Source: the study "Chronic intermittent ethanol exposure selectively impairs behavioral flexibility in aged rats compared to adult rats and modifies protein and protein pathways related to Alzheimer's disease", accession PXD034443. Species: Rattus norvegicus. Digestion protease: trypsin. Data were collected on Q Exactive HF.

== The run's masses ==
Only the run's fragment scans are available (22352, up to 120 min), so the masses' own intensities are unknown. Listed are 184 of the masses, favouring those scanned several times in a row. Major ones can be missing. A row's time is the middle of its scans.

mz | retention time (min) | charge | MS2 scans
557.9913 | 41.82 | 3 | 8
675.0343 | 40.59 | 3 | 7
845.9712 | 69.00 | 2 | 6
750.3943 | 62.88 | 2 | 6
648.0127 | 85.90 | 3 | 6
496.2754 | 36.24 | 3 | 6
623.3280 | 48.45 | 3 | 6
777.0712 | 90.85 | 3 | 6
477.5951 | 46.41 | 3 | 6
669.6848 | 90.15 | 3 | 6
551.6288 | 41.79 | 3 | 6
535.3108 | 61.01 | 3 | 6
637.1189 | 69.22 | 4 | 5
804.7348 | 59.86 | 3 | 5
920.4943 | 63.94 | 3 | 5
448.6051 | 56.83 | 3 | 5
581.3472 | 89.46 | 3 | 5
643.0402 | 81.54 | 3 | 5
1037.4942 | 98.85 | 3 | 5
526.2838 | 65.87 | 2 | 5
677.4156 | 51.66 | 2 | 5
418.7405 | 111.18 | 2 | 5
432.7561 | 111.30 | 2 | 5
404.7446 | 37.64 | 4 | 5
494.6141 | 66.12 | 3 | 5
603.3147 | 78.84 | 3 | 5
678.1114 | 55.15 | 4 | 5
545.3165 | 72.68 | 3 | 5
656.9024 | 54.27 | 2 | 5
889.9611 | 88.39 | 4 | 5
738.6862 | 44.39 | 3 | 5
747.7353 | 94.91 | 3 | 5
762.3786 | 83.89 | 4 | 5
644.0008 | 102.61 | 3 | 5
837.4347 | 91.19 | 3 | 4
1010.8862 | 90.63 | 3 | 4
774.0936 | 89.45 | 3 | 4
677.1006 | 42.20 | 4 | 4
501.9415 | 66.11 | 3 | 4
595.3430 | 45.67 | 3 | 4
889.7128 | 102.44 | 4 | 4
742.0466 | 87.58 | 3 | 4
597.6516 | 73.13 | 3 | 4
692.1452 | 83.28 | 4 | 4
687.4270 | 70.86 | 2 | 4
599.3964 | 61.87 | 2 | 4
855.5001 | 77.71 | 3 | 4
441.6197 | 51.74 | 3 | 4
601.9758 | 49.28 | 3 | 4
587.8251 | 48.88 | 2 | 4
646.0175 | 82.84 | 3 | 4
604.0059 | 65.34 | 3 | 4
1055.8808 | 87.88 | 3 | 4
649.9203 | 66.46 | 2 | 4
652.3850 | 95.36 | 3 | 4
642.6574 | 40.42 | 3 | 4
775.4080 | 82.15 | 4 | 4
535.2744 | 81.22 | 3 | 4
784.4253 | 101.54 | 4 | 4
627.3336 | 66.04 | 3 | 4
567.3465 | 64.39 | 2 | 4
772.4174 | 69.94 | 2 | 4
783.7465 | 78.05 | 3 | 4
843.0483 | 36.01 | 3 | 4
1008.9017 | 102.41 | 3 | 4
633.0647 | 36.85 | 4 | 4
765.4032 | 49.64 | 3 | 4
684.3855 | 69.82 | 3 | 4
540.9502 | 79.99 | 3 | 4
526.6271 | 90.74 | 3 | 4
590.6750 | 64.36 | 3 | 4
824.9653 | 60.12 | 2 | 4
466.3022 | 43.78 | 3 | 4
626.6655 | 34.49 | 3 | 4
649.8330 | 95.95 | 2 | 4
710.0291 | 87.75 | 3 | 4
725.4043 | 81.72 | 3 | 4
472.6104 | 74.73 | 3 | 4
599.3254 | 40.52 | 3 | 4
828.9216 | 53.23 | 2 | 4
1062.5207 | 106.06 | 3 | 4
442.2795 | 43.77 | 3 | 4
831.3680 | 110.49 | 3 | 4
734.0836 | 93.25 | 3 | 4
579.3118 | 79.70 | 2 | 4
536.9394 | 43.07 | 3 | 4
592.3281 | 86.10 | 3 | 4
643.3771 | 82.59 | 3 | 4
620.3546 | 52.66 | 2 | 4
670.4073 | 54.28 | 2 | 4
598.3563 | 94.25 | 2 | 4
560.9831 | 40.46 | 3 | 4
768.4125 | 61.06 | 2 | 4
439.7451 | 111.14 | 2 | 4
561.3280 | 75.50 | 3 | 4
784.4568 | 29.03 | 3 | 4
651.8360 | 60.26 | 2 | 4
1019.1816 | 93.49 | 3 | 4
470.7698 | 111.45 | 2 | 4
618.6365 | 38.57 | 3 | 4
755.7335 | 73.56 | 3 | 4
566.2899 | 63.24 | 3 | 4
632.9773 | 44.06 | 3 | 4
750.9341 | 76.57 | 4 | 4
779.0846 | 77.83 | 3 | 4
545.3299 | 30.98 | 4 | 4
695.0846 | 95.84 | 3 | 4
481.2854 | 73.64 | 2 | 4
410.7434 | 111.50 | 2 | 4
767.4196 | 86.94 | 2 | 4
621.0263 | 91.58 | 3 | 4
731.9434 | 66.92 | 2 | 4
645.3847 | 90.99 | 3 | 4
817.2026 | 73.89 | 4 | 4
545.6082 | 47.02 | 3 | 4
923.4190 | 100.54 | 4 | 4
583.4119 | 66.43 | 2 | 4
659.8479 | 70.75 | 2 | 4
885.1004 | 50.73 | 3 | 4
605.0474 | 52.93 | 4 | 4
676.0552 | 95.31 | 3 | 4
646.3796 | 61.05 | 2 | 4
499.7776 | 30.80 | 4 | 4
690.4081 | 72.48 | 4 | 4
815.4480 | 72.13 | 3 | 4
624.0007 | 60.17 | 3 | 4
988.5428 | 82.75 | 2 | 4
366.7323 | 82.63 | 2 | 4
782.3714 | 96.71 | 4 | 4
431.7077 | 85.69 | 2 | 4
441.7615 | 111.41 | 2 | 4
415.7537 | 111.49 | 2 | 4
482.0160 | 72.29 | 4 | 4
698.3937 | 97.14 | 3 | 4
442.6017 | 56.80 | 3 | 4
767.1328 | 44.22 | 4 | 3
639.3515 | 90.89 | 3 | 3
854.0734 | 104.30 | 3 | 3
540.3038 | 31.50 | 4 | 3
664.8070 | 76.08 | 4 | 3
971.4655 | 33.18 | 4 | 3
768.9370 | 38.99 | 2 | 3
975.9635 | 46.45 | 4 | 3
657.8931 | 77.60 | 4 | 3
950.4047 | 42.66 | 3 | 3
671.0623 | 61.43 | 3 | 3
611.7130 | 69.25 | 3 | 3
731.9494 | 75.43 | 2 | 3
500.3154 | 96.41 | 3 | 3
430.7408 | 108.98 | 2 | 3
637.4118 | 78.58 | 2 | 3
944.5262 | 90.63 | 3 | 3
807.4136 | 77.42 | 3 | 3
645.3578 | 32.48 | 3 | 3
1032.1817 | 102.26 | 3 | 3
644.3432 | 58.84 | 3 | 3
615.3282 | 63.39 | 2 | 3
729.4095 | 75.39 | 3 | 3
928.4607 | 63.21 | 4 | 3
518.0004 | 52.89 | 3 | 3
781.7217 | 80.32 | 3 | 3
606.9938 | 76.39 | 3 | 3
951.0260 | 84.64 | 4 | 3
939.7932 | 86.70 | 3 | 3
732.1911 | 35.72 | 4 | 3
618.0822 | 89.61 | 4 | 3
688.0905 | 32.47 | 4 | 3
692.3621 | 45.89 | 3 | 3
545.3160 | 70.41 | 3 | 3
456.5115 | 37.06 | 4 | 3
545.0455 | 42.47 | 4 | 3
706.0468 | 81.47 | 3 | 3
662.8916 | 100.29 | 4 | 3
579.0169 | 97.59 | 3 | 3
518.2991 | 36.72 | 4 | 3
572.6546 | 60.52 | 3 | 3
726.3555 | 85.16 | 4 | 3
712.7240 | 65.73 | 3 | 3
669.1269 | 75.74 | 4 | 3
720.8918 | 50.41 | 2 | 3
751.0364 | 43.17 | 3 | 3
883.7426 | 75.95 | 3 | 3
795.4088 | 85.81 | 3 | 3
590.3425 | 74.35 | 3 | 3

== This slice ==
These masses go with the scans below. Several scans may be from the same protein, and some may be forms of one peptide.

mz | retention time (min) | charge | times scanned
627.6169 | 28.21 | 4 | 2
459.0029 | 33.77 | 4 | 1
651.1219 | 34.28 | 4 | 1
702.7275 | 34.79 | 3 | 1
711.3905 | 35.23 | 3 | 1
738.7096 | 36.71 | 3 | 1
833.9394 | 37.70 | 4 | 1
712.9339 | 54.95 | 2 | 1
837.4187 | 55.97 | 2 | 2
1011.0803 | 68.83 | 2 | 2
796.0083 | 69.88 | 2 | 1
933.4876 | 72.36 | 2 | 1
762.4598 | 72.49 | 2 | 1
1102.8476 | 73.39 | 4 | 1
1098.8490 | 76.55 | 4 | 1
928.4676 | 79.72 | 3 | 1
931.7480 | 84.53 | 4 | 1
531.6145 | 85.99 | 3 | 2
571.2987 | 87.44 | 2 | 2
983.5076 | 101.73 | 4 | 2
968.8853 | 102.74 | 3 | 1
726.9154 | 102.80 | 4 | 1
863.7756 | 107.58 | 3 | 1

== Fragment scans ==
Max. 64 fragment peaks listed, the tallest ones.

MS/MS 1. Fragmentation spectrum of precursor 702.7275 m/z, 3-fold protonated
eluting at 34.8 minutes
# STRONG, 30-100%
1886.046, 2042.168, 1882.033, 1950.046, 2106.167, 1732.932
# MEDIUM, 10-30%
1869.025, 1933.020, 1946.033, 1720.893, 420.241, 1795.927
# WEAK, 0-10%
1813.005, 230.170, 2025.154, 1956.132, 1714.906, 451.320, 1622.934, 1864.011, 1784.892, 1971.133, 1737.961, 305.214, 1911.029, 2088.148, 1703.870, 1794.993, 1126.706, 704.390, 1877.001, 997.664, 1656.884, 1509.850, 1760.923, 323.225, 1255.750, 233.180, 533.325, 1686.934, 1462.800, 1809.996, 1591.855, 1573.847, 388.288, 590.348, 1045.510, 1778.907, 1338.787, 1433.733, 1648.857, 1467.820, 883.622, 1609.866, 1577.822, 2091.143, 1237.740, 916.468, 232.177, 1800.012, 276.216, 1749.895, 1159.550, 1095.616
Putative IDs:
- [TMTpro]-DLGNM[Oxidation]EENK[TMTpro]K[TMTpro] - 90%
From: CD166 antigen (Alcam, O35112)
Peak labels:
tag ion 305.214
b1 420.241
y1 451.320
b2 533.325
b3 590.348
b4 704.390
y2 883.622
b6-CH4SO 916.468
y3 997.664
b7-CH4SO 1045.510
y4 1126.706
b8-CH4SO 1159.550
y5-H2O 1237.740
y5 1255.750
y6-CH4SO 1338.787
y8-CH4SO 1509.850
y8 1573.847
b9-CH4SO 1591.855
y9-CH4SO 1622.934
y9 1686.934
p 2106.167

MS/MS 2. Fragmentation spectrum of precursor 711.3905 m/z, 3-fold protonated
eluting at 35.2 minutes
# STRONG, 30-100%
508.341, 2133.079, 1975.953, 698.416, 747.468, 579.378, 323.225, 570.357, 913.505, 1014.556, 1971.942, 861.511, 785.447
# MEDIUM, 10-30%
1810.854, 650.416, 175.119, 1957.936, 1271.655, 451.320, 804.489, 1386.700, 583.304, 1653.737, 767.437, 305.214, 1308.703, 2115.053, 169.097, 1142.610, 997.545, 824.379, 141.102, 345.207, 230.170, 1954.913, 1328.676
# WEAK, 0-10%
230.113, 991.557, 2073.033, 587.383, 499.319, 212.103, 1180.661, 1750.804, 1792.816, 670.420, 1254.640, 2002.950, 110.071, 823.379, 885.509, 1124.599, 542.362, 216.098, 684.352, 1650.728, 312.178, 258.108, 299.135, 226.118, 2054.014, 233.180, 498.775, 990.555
Putative IDs:
- [TMTpro]-PPAQSQTQEGGPAAGK[TMTpro] - 99%
From: Microtubule-associated protein 6 (Map6, Q63560)
Peak labels:
int PA-CO 141.102
int PA 169.097
int GGP 212.103
int QS 216.098
int GPA 226.118
int QT 230.113
int QE 258.108
tag ion 305.214
y1 451.320
b2 499.319
y2 508.341
a3 542.362
b3 570.357
y3 579.378
y4 650.416
a4 670.420
b4 698.416
y5 747.468
b5-H2O 767.437
b5 785.447
y6 804.489
y7 861.511
a6 885.509
b6 913.505
y8 990.555
b7 1014.556
b8-H2O 1124.599
b8 1142.610
b9 1271.655
b10 1328.676

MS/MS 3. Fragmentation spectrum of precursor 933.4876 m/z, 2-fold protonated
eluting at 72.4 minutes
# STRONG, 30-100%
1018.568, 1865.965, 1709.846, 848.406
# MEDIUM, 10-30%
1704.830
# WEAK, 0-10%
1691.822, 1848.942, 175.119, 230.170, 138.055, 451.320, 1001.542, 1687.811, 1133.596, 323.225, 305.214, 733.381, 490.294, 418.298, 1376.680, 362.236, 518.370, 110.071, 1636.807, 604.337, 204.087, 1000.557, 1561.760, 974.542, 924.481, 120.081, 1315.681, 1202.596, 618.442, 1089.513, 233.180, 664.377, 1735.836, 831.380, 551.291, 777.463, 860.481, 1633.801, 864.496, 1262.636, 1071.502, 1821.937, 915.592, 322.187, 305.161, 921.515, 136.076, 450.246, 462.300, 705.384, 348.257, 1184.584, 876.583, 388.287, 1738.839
Putative IDs:
- [TMTpro]-GQNEDPGSLLTQFR - 99%
From: Amino acid transporter heavy chain SLC3A2 (Slc3a2, Q794F9)
Peak labels:
imm. F 120.081
y1 175.119
y2-NH3 305.161
tag ion 305.214
y2 322.187
b1 362.236
y3 450.246
a2 462.300
b2 490.294
y4 551.291
b3 604.337
y5 664.377
a4 705.384
b4 733.381
y6 777.463
b5-NH3 831.380
b5 848.406
y7 864.496
y8 921.515
p-H2O²⁺ 924.481
y9-H2O 1000.557
y9-NH3 1001.542
y9 1018.568
b8-H2O 1071.502
b8 1089.513
y10 1133.596
b9-H2O 1184.584
b9 1202.596
y11 1262.636
b10 1315.681
y12 1376.680
p 1865.965

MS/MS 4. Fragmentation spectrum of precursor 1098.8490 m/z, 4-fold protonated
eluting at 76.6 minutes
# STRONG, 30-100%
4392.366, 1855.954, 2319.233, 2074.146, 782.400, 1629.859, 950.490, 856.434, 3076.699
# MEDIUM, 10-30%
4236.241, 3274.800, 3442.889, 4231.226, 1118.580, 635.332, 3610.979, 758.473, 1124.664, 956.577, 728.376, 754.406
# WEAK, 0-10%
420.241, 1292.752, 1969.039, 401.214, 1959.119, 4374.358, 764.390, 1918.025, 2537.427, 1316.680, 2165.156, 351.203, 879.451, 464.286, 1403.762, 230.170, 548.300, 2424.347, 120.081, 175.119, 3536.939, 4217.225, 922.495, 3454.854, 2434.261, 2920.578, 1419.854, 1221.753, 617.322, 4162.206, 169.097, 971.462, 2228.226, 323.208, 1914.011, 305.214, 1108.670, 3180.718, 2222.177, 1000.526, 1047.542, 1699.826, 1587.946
Putative IDs:
- [TMTpro]-DQSFPAPAPTPLK[TMTpro]DPGPVIPEPEK[TMTpro]DGAPMVPER - 99%
From: Microtubule-associated protein 6 (Map6, Q63560)
Peak labels:
imm. F 120.081
int PA 169.097
y1 175.119
tag ion 305.214
int PGPV 351.203
y3 401.214
b1 420.241
int PGPVI 464.286
b2 548.300
b3-H2O 617.322
b3 635.332
y6 728.376
a4 754.406
int PLK[TMTpro]D 758.473
b4-H2O 764.390
b4 782.400
y8 856.434
b5 879.451
a6 922.495
b6 950.490
int PTPLK[TMTpro]D 956.577
y9 971.462
int PEPEK[TMTpro]D 1000.526
b7 1047.542
b8 1118.580
b10 1316.680
y10 1403.762
y12 1629.859
y14 1855.954
b13 1959.119
y15 1969.039
b14 2074.146
y17 2165.156
y18 2222.177
b16 2228.226
y19 2319.233
b18 2424.347
y20 2434.261
b19 2537.427
y23 3076.699
y25 3274.800
y27 3442.889
b25 3536.939
y29 3610.979
p 4392.366

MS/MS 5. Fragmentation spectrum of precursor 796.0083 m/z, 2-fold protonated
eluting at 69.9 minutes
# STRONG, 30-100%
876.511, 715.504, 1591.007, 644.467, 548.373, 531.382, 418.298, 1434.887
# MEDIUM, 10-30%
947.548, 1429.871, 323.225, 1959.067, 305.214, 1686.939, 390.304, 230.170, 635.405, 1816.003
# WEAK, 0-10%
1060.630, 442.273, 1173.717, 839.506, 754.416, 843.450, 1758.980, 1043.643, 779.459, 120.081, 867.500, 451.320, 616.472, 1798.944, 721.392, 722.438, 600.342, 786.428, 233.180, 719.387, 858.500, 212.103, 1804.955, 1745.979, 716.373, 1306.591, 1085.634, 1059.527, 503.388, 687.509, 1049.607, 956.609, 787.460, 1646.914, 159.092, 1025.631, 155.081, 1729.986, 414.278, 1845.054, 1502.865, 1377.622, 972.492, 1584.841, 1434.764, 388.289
Putative IDs:
- [TMTpro]-LLLAPGSSPK[TMTpro] - 99%
From: Apoptosis-inducing factor 3 (Aifm3, D3ZF03)
Peak labels:
int PG 155.081
tag ion 305.214
a1 390.304
b1 418.298
y1 451.320
a2 503.388
b2 531.382
y2 548.373
a3 616.472
y3 635.405
b3 644.467
a4 687.509
b4 715.504
y4 722.438
y5 779.459
y6-H2O 858.500
y6 876.511
y7 947.548
b7 956.609
b8-H2O 1025.631
b8 1043.643
y8 1060.630
y9 1173.717
p 1591.007

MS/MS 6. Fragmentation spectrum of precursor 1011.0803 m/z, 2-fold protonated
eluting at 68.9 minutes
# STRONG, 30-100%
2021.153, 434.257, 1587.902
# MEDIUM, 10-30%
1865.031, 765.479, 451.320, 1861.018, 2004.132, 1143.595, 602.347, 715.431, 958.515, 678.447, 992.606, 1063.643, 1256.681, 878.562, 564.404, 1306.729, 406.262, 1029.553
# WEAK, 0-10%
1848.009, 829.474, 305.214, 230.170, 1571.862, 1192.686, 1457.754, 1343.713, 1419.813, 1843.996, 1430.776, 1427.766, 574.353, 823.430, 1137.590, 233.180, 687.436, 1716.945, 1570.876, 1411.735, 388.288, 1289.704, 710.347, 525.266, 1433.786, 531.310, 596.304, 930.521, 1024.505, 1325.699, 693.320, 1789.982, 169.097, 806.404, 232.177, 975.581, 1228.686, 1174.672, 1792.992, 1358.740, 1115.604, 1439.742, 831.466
Putative IDs:
- [TMTpro]-EPALNEANLSNLK[TMTpro] - 99%
From: Proteasome activator complex subunit 1 (Psme1, Q63797)
Peak labels:
int PA 169.097
tag ion 305.214
a1 406.262
b1 434.257
y1 451.320
int PALNE 525.266
b2 531.310
y2 564.404
a3 574.353
int PALNEA 596.304
b3 602.347
y3 678.447
a4 687.436
b4 715.431
y4 765.479
b5 829.474
y5 878.562
a6 930.521
b6 958.515
y6-NH3 975.581
y6 992.606
b7 1029.553
y7 1063.643
a8 1115.604
b8 1143.595
y8-H2O 1174.672
y8 1192.686
a9 1228.686
b9 1256.681
y9-NH3 1289.704
y9 1306.729
b10-H2O 1325.699
b10 1343.713
y10 1419.813
b11-H2O 1439.742
b11 1457.754
y12-NH3 1570.876
y12 1587.902
p 2021.153

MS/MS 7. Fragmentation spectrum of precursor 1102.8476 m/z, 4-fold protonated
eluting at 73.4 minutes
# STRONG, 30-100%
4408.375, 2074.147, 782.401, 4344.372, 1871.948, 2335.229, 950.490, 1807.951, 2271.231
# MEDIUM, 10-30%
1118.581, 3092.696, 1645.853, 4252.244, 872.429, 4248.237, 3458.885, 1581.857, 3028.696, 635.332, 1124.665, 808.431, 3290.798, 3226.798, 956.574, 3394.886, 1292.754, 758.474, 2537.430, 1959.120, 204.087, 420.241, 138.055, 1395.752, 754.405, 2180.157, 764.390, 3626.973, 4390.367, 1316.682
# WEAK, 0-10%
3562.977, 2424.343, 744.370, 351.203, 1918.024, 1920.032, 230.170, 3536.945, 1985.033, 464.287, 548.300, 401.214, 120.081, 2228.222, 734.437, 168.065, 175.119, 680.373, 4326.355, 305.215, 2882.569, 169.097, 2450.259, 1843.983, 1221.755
Compared with scan 4, this peptide measures about 15.99 Da heavier. The peaks in common include that scan's b13, b14, b16, b18, b19, b25, y1 and y3. Moved by the same mass: scan 4's y6 to 744.370, y8 to 872.429, y12 to 1645.853, y14 to 1871.948, y15 to 1985.033.
Putative IDs:
- [TMTpro]-DQSFPAPAPTPLK[TMTpro]DPGPVIPEPEK[TMTpro]DGAPM[Oxidation]VPER - 99%
From: Microtubule-associated protein 6 (Map6, Q63560)
Peak labels:
imm. F 120.081
int PA 169.097
y1 175.119
tag ion 305.215
int PGPV 351.203
y3 401.214
b1 420.241
int PGPVI 464.287
b2 548.300
b3 635.332
y6-CH4SO 680.373
y6 744.370
a4 754.405
int PLK[TMTpro]D 758.474
b4-H2O 764.390
b4 782.401
y8-CH4SO 808.431
y8 872.429
b6 950.490
int PTPLK[TMTpro]D 956.574
b8 1118.581
b10 1316.682
y12-CH4SO 1581.857
y12 1645.853
y14-CH4SO 1807.951
y14 1871.948
b13 1959.120
y15 1985.033
b14 2074.147
b16 2228.222
y19-CH4SO 2271.231
y19 2335.229
b18 2424.343
y20 2450.259
b19 2537.430
y21 2882.569
y23-CH4SO 3028.696
y23 3092.696
y25-CH4SO 3226.798
y25 3290.798
y27-CH4SO 3394.886
y27 3458.885
b25 3536.945
y29-CH4SO 3562.977
y29 3626.973
p 4408.375

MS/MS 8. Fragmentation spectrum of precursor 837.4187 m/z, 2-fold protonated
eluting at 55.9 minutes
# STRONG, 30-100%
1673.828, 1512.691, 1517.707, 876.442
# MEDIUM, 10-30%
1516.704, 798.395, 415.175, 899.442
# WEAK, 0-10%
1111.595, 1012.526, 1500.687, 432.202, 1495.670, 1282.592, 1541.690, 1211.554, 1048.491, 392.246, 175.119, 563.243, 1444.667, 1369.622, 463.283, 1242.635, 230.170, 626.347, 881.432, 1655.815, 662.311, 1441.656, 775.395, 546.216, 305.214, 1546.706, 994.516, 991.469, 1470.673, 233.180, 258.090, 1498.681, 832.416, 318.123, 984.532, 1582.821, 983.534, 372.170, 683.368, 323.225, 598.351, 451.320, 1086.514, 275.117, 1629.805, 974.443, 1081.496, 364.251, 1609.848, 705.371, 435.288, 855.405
Putative IDs:
- [TMTpro]-SAYGDTIVMPC[Carbamidomethyl]R - 99%
From: CD166 antigen (Alcam, O35112)
Peak labels:
y1 175.119
tag ion 305.214
y2-NH3 318.123
a1 364.251
b1 392.246
y3-NH3 415.175
y3 432.202
a2 435.288
b2 463.283
y4-NH3 546.216
y4 563.243
a3 598.351
b3 626.347
y5 662.311
b4 683.368
y6 775.395
b5 798.395
y7 876.442
b6-H2O 881.432
b6 899.442
y8-NH3 974.443
a7 984.532
y8 991.469
b7-H2O 994.516
b7 1012.526
y9 1048.491
b8 1111.595
y10 1211.554
b9 1242.635
y11 1282.592
p 1673.828

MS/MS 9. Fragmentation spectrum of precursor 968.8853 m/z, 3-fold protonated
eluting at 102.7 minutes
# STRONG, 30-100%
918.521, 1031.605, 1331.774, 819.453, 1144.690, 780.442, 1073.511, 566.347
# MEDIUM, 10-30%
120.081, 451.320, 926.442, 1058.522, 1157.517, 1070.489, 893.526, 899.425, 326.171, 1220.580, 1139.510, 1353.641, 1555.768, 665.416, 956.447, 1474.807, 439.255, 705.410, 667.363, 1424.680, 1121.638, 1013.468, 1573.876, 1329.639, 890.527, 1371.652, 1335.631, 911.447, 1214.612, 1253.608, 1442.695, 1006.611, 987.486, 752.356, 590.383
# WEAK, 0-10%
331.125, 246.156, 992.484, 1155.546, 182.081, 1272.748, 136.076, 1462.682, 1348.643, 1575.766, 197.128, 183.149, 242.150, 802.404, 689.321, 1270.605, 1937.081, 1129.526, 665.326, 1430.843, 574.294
Putative IDs:
- [TMTpro]-TAIDNVLIQSDVPIDLLDVDK[TMTpro] - 99%
From: Bardet-Biedl syndrome 7 protein homolog (Bbs7, Q66H90)
Peak labels:
int VP 197.128
int IQ 242.150
int PID 326.171
int QSD 331.125
int PIDL 439.255
y1 451.320
y2 566.347
b3 590.383
y3 665.416
int PIDLLD 667.363
b4 705.410
y4 780.442
b5 819.453
a6 890.527
y5 893.526
b6 918.521
y6 1006.611
b7 1031.605
y7 1121.638
b8 1144.690
b9 1272.748
y9 1331.774
y10 1430.843
b11 1474.807
b12 1573.876

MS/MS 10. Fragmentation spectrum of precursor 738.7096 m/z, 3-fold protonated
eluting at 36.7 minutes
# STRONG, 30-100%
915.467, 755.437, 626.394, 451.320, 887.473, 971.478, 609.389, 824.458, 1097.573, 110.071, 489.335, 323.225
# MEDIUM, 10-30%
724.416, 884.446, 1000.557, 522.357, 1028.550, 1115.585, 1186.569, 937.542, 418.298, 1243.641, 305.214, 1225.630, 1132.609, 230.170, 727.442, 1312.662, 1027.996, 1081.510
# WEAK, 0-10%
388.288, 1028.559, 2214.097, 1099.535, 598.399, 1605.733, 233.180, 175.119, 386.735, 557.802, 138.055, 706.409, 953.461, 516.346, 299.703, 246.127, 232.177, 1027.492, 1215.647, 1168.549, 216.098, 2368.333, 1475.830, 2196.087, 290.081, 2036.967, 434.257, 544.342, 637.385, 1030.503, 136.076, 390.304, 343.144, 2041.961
Putative IDs:
- [TMTpro]-LAHEC[Carbamidomethyl]LSQSC[Carbamidomethyl]DSAK[TMTpro] - 99%
From: Mediator of RNA polymerase II transcription subunit 29 (Med29, A6J9I8)
Peak labels:
imm. H 110.071
int SQ 216.098
int EC[Carbamidomethyl] 290.081
tag ion 305.214
a1 390.304
b1 418.298
y1 451.320
b2 489.335
y2 522.357
a3 598.399
y3 609.389
b3 626.394
y4-H2O 706.409
y4 724.416
a4 727.442
b4 755.437
y5 884.446
a5 887.473
b5 915.467
y6-H2O 953.461
y6 971.478
a6 1000.557
b6 1028.550
b7-H2O 1097.573
y7 1099.535
b7 1115.585
y8-H2O 1168.549
y8 1186.569
a8 1215.647
b8-H2O 1225.630
b8 1243.641
b9-H2O 1312.662
b11 1605.733

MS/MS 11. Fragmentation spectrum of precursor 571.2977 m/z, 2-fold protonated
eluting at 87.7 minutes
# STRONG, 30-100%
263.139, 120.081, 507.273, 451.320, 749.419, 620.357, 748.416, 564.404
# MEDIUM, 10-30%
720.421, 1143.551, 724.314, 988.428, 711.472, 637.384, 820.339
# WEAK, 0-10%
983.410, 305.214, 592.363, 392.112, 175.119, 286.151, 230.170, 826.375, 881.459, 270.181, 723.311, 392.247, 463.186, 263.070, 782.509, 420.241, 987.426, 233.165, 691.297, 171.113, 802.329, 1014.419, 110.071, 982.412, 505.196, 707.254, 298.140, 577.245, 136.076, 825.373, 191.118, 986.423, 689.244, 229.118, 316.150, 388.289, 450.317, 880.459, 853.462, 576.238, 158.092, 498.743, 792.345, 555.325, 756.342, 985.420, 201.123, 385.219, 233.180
Putative IDs:
- [TMTpro]-SDIQMPF - 85%
From: CD166 antigen (Alcam, O35112)
Peak labels:
imm. F 120.081
int DI-CO 201.123
int DI 229.118
y2 263.139
tag ion 305.214
b1 392.247
b2 507.273
a3 592.363
b3 620.357
a4 720.421
b4 748.416

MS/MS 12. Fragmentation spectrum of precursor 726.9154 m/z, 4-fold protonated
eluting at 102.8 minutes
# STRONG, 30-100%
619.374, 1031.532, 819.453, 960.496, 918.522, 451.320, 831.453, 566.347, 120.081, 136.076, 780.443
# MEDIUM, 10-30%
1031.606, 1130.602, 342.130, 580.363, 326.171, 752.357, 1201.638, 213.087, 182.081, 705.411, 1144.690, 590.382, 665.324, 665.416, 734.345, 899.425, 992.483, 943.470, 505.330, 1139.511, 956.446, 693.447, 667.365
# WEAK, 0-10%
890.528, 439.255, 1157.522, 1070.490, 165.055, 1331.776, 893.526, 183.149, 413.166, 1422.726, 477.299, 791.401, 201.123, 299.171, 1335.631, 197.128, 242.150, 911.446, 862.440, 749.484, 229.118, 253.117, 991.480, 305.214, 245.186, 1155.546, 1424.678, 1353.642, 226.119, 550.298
Same neutral mass as scan 9, at another charge and at about the same time. Shared peaks include scan 9's b7, b8, y1, y2, y3, y4, y5 and y9.
Putative IDs:
- [TMTpro]-TAIDNVLIQSDVPIDLLDVDK[TMTpro] - 99%
From: Bardet-Biedl syndrome 7 protein homolog (Bbs7, Q66H90)
Peak labels:
tag ion 305.214
int PID 326.171
int PIDL 439.255
y1 451.320
b2 477.299
y2 566.347
b3 590.382
y3 665.416
int PIDLLD 667.365
b4 705.411
y4 780.443
b5 819.453
a6 890.528
y5 893.526
b6 918.522
b7 1031.606
b8 1144.690
y9 1331.776

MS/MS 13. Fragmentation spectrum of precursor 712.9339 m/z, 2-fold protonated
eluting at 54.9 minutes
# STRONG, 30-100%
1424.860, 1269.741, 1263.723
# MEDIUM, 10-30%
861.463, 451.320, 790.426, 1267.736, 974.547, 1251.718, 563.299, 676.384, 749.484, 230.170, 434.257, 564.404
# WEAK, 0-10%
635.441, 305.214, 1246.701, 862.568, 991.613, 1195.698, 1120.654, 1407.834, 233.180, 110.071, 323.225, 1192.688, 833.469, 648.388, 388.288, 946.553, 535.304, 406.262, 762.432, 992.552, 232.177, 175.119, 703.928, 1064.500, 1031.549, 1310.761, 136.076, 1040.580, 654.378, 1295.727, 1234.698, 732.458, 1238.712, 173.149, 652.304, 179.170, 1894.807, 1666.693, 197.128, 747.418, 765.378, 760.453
Putative IDs:
- [TMTpro]-EELNALK[TMTpro] - 99%
From: LRR binding FLII interacting protein 1 (Lrrfip1, A0A8I6A6Y5)
Peak labels:
tag ion 305.214
a1 406.262
b1 434.257
y1 451.320
a2 535.304
b2 563.299
y2 564.404
y3 635.441
a3 648.388
b3 676.384
p-H2O²⁺ 703.928
y4-NH3 732.458
y4 749.484
a4 762.432
b4 790.426
a5 833.469
b5 861.463
y5 862.568
a6 946.553
b6 974.547
y6 991.613
p 1424.860

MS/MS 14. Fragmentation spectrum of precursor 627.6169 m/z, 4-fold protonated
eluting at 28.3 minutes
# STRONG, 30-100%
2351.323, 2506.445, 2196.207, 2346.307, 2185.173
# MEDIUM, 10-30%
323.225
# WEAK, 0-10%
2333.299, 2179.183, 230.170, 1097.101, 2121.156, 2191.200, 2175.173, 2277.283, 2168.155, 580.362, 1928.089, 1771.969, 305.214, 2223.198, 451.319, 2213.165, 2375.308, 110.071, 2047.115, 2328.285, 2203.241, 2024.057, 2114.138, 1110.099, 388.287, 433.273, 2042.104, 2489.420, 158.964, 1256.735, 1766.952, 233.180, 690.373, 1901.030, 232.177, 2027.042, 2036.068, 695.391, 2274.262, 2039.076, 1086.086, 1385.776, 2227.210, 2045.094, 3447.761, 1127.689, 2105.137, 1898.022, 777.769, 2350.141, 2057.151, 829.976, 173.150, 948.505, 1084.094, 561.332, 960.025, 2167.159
Putative IDs:
- [TMTpro]-QQEK[TMTpro]EEK[TMTpro]DEK[TMTpro] - 90%
From: Proteasome activator complex subunit 1 (Psme1, Q63797)
Peak labels:
tag ion 305.214
b1 433.273
y1 451.319
b2 561.332
y2 580.362
b3 690.373
y3 695.391
y4 1127.689
y5 1256.735
y6 1385.776
b8 1928.089

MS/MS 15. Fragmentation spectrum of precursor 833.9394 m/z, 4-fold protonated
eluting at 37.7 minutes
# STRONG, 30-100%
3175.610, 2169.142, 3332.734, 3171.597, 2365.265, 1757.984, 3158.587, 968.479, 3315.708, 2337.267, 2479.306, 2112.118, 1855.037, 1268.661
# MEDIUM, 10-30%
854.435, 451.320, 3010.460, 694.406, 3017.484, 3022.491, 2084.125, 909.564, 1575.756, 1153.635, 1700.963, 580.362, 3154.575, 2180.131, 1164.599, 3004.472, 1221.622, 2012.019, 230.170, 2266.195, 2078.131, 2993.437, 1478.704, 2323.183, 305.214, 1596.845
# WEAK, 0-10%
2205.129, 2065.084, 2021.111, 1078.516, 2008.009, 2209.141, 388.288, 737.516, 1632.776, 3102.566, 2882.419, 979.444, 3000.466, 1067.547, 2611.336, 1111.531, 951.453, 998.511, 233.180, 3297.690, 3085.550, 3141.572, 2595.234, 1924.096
Putative IDs:
- [TMTpro]-K[TMTpro]GDEDDK[TMTpro]GPPC[Carbamidomethyl]GPVNC[Carbamidomethyl]NEK[TMTpro] - 99%
From: Proteasome activator complex subunit 1 (Psme1, Q63797)
Peak labels:
tag ion 305.214
y1 451.320
y2 580.362
y3 694.406
b1 737.516
y4 854.435
b3 909.564
y5-NH3 951.453
y5 968.479
y6 1067.547
b5 1153.635
y7 1164.599
y8 1221.622
b6 1268.661
y10 1478.704
y11 1575.756
y12 1632.776
b7 1700.963
b8 1757.984
b9 1855.037
y13 2065.084
a11 2084.125
b11 2112.118
b12 2169.142
b13 2266.195
a14 2337.267
b14 2365.265
b15 2479.306
b18 2882.419
p 3332.734

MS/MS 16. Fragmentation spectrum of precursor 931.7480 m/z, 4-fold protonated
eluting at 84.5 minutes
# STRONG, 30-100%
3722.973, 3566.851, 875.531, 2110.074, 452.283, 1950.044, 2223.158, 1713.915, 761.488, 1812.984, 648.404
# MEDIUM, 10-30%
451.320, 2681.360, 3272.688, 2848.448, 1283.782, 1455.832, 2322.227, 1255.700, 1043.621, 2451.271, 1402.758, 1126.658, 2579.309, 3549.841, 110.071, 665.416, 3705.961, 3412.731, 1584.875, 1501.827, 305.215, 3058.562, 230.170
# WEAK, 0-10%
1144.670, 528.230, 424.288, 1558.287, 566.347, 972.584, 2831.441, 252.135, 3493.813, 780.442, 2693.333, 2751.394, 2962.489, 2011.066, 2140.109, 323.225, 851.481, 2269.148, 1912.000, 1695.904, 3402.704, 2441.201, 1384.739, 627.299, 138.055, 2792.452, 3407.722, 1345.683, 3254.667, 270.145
Putative IDs:
- [TMTpro]-FPVLNPATEEVIC[Carbamidomethyl]HVEEGDK[TMTpro]ADVDK[TMTpro] - 80%
- [TMTpro]-FPVINPATEEVIC[Carbamidomethyl]HVEEGDK[TMTpro]ADVDK[TMTpro] - 15%
The sequence fits with Ile and with Leu.
From: Aldehyde dehydrogenase 1A1 (Aldh1a1, P51647) (or a close relative)
Peak labels for the first candidate:
imm. H 110.071
int PAT-H2O 252.135
int PAT 270.145
tag ion 305.215
a1 424.288
y1 451.320
b1 452.283
int PATEE 528.230
y2 566.347
int PATEEV 627.299
b3 648.404
y3 665.416
b4 761.488
y4 780.442
y5 851.481
b5 875.531
b6 972.584
b7 1043.621
b8-H2O 1126.658
b8 1144.670
b9-H2O 1255.700
y6 1283.782
b10-H2O 1384.739
b10 1402.758
y8 1455.832
b11 1501.827
y9 1584.875
y10-H2O 1695.904
y10 1713.915
y11 1812.984
b14 1912.000
y12 1950.044
b15 2011.066
y13 2110.074
b16 2140.109
y14 2223.158
b17 2269.148
y15 2322.227
b19 2441.201
y16 2451.271
y18 2681.360
y20-H2O 2831.441
y22-H2O 3058.562
y24-H2O 3254.667
y24 3272.688

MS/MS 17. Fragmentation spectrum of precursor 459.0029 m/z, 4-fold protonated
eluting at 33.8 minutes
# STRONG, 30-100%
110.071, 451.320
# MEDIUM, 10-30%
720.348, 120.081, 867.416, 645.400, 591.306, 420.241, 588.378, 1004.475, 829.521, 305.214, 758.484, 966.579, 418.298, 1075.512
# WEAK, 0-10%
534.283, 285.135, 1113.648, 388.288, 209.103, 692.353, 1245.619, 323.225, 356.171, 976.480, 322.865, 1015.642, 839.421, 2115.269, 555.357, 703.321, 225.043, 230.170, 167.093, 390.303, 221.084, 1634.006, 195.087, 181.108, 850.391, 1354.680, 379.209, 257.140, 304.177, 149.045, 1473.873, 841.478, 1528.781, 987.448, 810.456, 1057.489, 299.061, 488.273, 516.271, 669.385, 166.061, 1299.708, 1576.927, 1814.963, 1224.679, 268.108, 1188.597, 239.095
Putative IDs:
- [TMTpro]-DNGEFHALGHK[TMTpro] - 99%
From: Apoptosis-inducing factor 3 (Aifm3, D3ZF03)
Peak labels:
imm. H 110.071
imm. F 120.081
int GH-CO 167.093
int HA-CO 181.108
int GH 195.087
int HA 209.103
int FH-CO 257.140
int FH 285.135
tag ion 305.214
y6³⁺ 322.865
int FHA 356.171
int HALG 379.209
b1 420.241
y1 451.320
b2-H2O 516.271
b2 534.283
y2 588.378
b3 591.306
y3 645.400
a4 692.353
b4-NH3 703.321
b4 720.348
y4 758.484
y5 829.521
a5 839.421
b5-NH3 850.391
b5 867.416
y6 966.579
a6 976.480
b6-NH3 987.448
b6 1004.475
b7 1075.512
y7 1113.648
b8 1188.597
y8-H2O 1224.679
b9 1245.619
y9 1299.708

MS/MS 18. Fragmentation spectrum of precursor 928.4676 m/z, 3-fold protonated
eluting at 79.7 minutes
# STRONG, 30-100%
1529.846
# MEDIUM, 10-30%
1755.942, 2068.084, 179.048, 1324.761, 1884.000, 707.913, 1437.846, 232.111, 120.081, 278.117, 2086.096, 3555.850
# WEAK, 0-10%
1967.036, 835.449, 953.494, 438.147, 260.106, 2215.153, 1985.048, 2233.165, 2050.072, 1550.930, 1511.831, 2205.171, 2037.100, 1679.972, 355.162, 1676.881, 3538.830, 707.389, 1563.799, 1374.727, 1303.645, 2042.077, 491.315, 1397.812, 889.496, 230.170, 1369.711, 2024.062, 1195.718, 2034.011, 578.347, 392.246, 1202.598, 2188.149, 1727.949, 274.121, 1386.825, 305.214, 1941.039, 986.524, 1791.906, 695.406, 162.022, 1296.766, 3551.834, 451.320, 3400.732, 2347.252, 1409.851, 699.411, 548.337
Putative IDs:
- [TMTpro]-SVSEQFK[TMTpro]DPEQTTFIC[Carbamidomethyl]VC[Carbamidomethyl] - 99%
From: ATPase Get3 (Get3, G3V9T7)
Peak labels:
imm. F 120.081
y1 179.048
y2-H2O 260.106
int IC[Carbamidomethyl] 274.121
y2 278.117
tag ion 305.214
int PEQ 355.162
b1 392.246
y3 438.147
b2 491.315
int K[TMTpro]D 548.337
b3 578.347
int FK[TMTpro]D 695.406
b4 707.389
b7²⁺ 707.913
b5 835.449
b8-H2O 1511.831
b8 1529.846
a10 1727.949
b10 1755.942
b11 1884.000
b12-H2O 1967.036
b12 1985.048
b13-H2O 2068.084
b13 2086.096
a14 2205.171
b14-H2O 2215.153
b14 2233.165

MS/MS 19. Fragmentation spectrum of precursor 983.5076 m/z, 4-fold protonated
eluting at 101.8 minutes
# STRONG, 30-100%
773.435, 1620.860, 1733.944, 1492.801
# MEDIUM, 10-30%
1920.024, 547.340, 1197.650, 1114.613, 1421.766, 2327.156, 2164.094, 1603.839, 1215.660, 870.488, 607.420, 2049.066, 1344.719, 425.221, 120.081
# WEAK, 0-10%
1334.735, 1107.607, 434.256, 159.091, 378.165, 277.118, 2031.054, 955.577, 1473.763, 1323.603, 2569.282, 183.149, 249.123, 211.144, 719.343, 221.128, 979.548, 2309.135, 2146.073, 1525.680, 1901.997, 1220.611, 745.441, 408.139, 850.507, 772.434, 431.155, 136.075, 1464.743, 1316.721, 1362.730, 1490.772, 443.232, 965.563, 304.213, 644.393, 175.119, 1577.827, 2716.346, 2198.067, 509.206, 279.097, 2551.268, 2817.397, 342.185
Putative IDs:
- [TMTpro]-ELPEPLMTFELYDEWIQASNIQEQDK[TMTpro]R - 99%
From: Rho GTPase-activating protein 44 (Arhgap44, F1LQX4)
Peak labels:
imm. F 120.081
imm. Y 136.075
imm. W 159.091
y1 175.119
int LP-CO 183.149
int LP 211.144
int TF-CO 221.128
int TF 249.123
int FE 277.118
int YD 279.097
y2²⁺ 304.213
int PLM 342.185
int TFE 378.165
int YDE 408.139
int DEW 431.155
b1 434.256
int PLMT 443.232
int MTFE 509.206
b2 547.340
y2 607.420
b3 644.393
int PLMTFE 719.343
a4 745.441
b4 773.435
y4 850.507
b5 870.488
b6-H2O 965.563
y5 979.548
y6 1107.607
b7 1114.613
b8-H2O 1197.650
b8 1215.660
y8-H2O 1316.721
y8 1334.735
b9-H2O 1344.719
b9 1362.730
y9 1421.766
b10-H2O 1473.763
y10 1492.801
y11-NH3 1603.839
y11 1620.860
y12 1733.944
y13-H2O 1901.997
y13 1920.024
y14-H2O 2031.054
y14 2049.066
y15-H2O 2146.073
y15 2164.094
b15 2198.067
y16-H2O 2309.135
y16 2327.156
y18-H2O 2551.268
y18 2569.282
y19 2716.346
y20 2817.397

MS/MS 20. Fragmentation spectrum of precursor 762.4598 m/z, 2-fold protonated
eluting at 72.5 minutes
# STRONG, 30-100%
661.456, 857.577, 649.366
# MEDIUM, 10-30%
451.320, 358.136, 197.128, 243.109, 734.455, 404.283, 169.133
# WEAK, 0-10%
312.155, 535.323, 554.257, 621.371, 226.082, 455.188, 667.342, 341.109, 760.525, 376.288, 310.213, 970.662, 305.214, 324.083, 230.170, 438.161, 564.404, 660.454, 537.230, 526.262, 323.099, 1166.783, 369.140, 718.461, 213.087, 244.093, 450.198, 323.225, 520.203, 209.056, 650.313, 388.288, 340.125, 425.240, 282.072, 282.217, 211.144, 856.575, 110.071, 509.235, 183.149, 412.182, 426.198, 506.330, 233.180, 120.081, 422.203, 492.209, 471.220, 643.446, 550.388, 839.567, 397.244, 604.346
Putative IDs:
- NQDPVIPVPLK[TMTpro] - 99%
From: Microtubule-associated protein 6 (Map6, Q63560)
Peak labels:
int PV-CO 169.133
int IP-CO 183.149
int PV 197.128
int IP 211.144
int DP 213.087
b2-NH3 226.082
b2 243.109
int QD 244.093
tag ion 305.214
int PVI 310.213
int DPV 312.155
b3-H2O 340.125
b3-NH3 341.109
b3 358.136
int DPVI 425.240
b4-NH3 438.161
y1 451.320
b4 455.188
int PVIPV 506.330
a5 526.262
b5-NH3 537.230
b5 554.257
y2 564.404
y3-H2O 643.446
b6-NH3 650.313
y3 661.456
b6 667.342
y4 760.525
y5 857.577
y6 970.662
y8 1166.783

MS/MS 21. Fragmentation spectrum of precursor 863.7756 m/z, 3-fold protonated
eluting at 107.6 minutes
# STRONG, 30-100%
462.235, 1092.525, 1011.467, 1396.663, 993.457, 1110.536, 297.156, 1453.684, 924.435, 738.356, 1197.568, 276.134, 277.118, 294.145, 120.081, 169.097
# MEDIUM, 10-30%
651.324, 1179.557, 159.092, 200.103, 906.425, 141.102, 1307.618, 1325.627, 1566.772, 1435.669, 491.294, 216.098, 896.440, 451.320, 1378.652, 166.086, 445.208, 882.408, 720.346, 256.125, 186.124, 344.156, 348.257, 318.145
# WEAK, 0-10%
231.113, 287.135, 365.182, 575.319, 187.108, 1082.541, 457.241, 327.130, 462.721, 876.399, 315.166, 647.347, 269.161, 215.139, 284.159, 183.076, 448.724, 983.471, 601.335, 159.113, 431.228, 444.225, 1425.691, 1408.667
Putative IDs:
- [TMTpro]-WC[Carbamidomethyl]SWSVSQAGLLTSFIPAQF - 99%
From: Amino acid transporter heavy chain SLC3A2 (Slc3a2, Q794F9)
Peak labels:
imm. F 120.081
int PA-CO 141.102
imm. W 159.092
int SV-CO 159.113
y1 166.086
int PA 169.097
int SV 187.108
int QA 200.103
int LT 215.139
int SQ 216.098
y2-H2O 276.134
y2-NH3 277.118
int SQA 287.135
y2 294.145
int PAQ 297.156
int VSQ 315.166
int SQAG 344.156
y3 365.182
y4-H2O 444.225
y4-NH3 445.208
y4 462.235
b1 491.294
y5 575.319
b2 651.324
b3-H2O 720.346
b3 738.356
a4 896.440
b4-H2O 906.425
b4 924.435
a5 983.471
b5-H2O 993.457
b5 1011.467
a6 1082.541
b6-H2O 1092.525
b6 1110.536
b7-H2O 1179.557
b7 1197.568
b8-H2O 1307.618
b8 1325.627
b9-H2O 1378.652
b9 1396.663
a10 1425.691
b10-H2O 1435.669
b10 1453.684
b11 1566.772

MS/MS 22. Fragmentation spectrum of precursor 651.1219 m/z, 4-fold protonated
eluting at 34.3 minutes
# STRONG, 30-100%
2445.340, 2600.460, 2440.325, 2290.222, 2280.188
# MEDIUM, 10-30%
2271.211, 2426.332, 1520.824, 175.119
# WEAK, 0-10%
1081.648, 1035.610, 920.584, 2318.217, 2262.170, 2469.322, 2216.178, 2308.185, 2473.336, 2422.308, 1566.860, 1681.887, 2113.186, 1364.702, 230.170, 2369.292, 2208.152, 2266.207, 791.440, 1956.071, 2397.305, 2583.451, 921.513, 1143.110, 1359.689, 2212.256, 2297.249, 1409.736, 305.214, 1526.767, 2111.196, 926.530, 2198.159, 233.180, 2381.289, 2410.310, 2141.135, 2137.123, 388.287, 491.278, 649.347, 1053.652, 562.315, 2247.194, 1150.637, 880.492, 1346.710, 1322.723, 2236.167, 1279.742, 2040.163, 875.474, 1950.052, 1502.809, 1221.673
Putative IDs:
- [TMTpro]-GEASK[TMTpro]PTTADN[Deamidated]K[TMTpro]VVDR - 90%
From: Microtubule-associated protein 6 (Map6, Q63560)
Peak labels:
y1 175.119
tag ion 305.214
b2 491.278
b3 562.315
b4 649.347
y5 920.584
y6 1035.610
a5 1053.652
b5 1081.648
y7 1150.637
y8 1221.673
b7 1279.742
y9 1322.723
y11-H2O 1502.809
y11 1520.824
b10 1566.860
b11 1681.887
y13 2040.163
y14 2111.196
b15-NH3 2410.310

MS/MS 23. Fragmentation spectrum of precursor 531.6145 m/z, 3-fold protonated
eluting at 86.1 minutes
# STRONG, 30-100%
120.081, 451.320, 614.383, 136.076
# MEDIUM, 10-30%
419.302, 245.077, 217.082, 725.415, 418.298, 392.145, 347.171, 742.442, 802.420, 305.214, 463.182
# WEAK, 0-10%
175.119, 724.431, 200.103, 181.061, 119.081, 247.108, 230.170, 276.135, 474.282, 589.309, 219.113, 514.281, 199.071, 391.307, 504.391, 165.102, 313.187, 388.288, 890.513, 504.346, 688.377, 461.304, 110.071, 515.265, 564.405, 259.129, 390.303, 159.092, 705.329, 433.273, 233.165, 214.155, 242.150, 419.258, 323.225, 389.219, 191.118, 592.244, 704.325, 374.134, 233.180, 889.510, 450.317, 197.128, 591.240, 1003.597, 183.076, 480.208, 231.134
Putative IDs:
- DEFAQLFQYK[TMTpro] - 99%
From: Autophagy-related protein 9A (Atg9a, Q5FWU3)
Peak labels:
imm. F 120.081
imm. Y 136.076
int FA-CO 191.118
int AQ 200.103
int QL-CO 214.155
a2 217.082
int FA 219.113
int QL 242.150
b2 245.077
int FQ 276.135
tag ion 305.214
int AQL 313.187
int FAQ 347.171
b3-H2O 374.134
int QLF 389.219
b3 392.145
y1 451.320
b4 463.182
b5 591.240
y2 614.383
b6 704.325
y3-H2O 724.431
y3-NH3 725.415
y3 742.442
y4 889.510

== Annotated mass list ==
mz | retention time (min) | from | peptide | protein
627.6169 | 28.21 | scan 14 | [TMTpro]-QQEK[TMTpro]EEK[TMTpro]DEK[TMTpro] | Psme1
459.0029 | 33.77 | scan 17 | [TMTpro]-DNGEFHALGHK[TMTpro] | Aifm3
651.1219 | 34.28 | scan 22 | [TMTpro]-GEASK[TMTpro]PTTADN[Deamidated]K[TMTpro]VVDR | Map6
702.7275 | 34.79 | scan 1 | [TMTpro]-DLGNM[Oxidation]EENK[TMTpro]K[TMTpro] | Alcam
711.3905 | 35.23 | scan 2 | [TMTpro]-PPAQSQTQEGGPAAGK[TMTpro] | Map6
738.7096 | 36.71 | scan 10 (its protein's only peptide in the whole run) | [TMTpro]-LAHEC[Carbamidomethyl]LSQSC[Carbamidomethyl]DSAK[TMTpro] | Med29 (rests on one peptide)
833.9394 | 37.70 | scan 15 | [TMTpro]-K[TMTpro]GDEDDK[TMTpro]GPPC[Carbamidomethyl]GPVNC[Carbamidomethyl]NEK[TMTpro] | Psme1
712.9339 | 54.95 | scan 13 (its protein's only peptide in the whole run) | [TMTpro]-EELNALK[TMTpro] | Lrrfip1 (rests on one peptide)
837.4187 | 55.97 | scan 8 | [TMTpro]-SAYGDTIVMPC[Carbamidomethyl]R | Alcam
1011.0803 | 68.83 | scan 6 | [TMTpro]-EPALNEANLSNLK[TMTpro] | Psme1
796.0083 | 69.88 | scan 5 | [TMTpro]-LLLAPGSSPK[TMTpro] | Aifm3
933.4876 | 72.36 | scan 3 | [TMTpro]-GQNEDPGSLLTQFR | Slc3a2
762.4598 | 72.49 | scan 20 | NQDPVIPVPLK[TMTpro] | Map6
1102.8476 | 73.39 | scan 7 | [TMTpro]-DQSFPAPAPTPLK[TMTpro]DPGPVIPEPEK[TMTpro]DGAPM[Oxidation]VPER | Map6
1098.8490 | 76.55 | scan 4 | [TMTpro]-DQSFPAPAPTPLK[TMTpro]DPGPVIPEPEK[TMTpro]DGAPMVPER | Map6
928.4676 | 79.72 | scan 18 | [TMTpro]-SVSEQFK[TMTpro]DPEQTTFIC[Carbamidomethyl]VC[Carbamidomethyl] | Get3
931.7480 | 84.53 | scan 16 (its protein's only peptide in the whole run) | [TMTpro]-FPVLNPATEEVIC[Carbamidomethyl]HVEEGDK[TMTpro]ADVDK[TMTpro] (I or L uncertain) | Aldh1a1 (or a close relative) (rests on one peptide)
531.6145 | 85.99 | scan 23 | DEFAQLFQYK[TMTpro] | Atg9a
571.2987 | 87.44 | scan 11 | [TMTpro]-SDIQMPF | Alcam
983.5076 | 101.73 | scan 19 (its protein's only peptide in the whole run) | [TMTpro]-ELPEPLMTFELYDEWIQASNIQEQDK[TMTpro]R | Arhgap44 (rests on one peptide)
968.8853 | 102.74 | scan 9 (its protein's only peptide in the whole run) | [TMTpro]-TAIDNVLIQSDVPIDLLDVDK[TMTpro] | Bbs7 (rests on one peptide)
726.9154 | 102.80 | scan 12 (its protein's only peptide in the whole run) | [TMTpro]-TAIDNVLIQSDVPIDLLDVDK[TMTpro] | Bbs7 (rests on one peptide)
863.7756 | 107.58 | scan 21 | [TMTpro]-WC[Carbamidomethyl]SWSVSQAGLLTSFIPAQF | Slc3a2

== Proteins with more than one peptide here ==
- Scans 1, 8 and 11: 3 peptides of CD166 antigen (Alcam, O35112). These scans cover residues 33-44, 212-218 and 564-573 of its 583 residues.
- Scans 2, 4, 7, 20 and 22: 4 peptides of Microtubule-associated protein 6 (Map6, Q63560). These scans cover residues 257-272, 517-532, 756-788 and 887-897 of its 952 residues.
- Scans 3 and 21: 2 peptides of Amino acid transporter heavy chain SLC3A2 (Slc3a2, Q794F9). These scans cover residues 324-343 and 405-418 of its 527 residues.
- Scans 5 and 17: 2 peptides of Apoptosis-inducing factor 3 (Aifm3, D3ZF03). These scans cover residues 98-108 and 292-301 of its 604 residues.
- Scans 6, 14 and 15: 3 peptides of Proteasome activator complex subunit 1 (Psme1, Q63797). These scans cover residues 46-58, 80-89 and 91-109 of its 249 residues.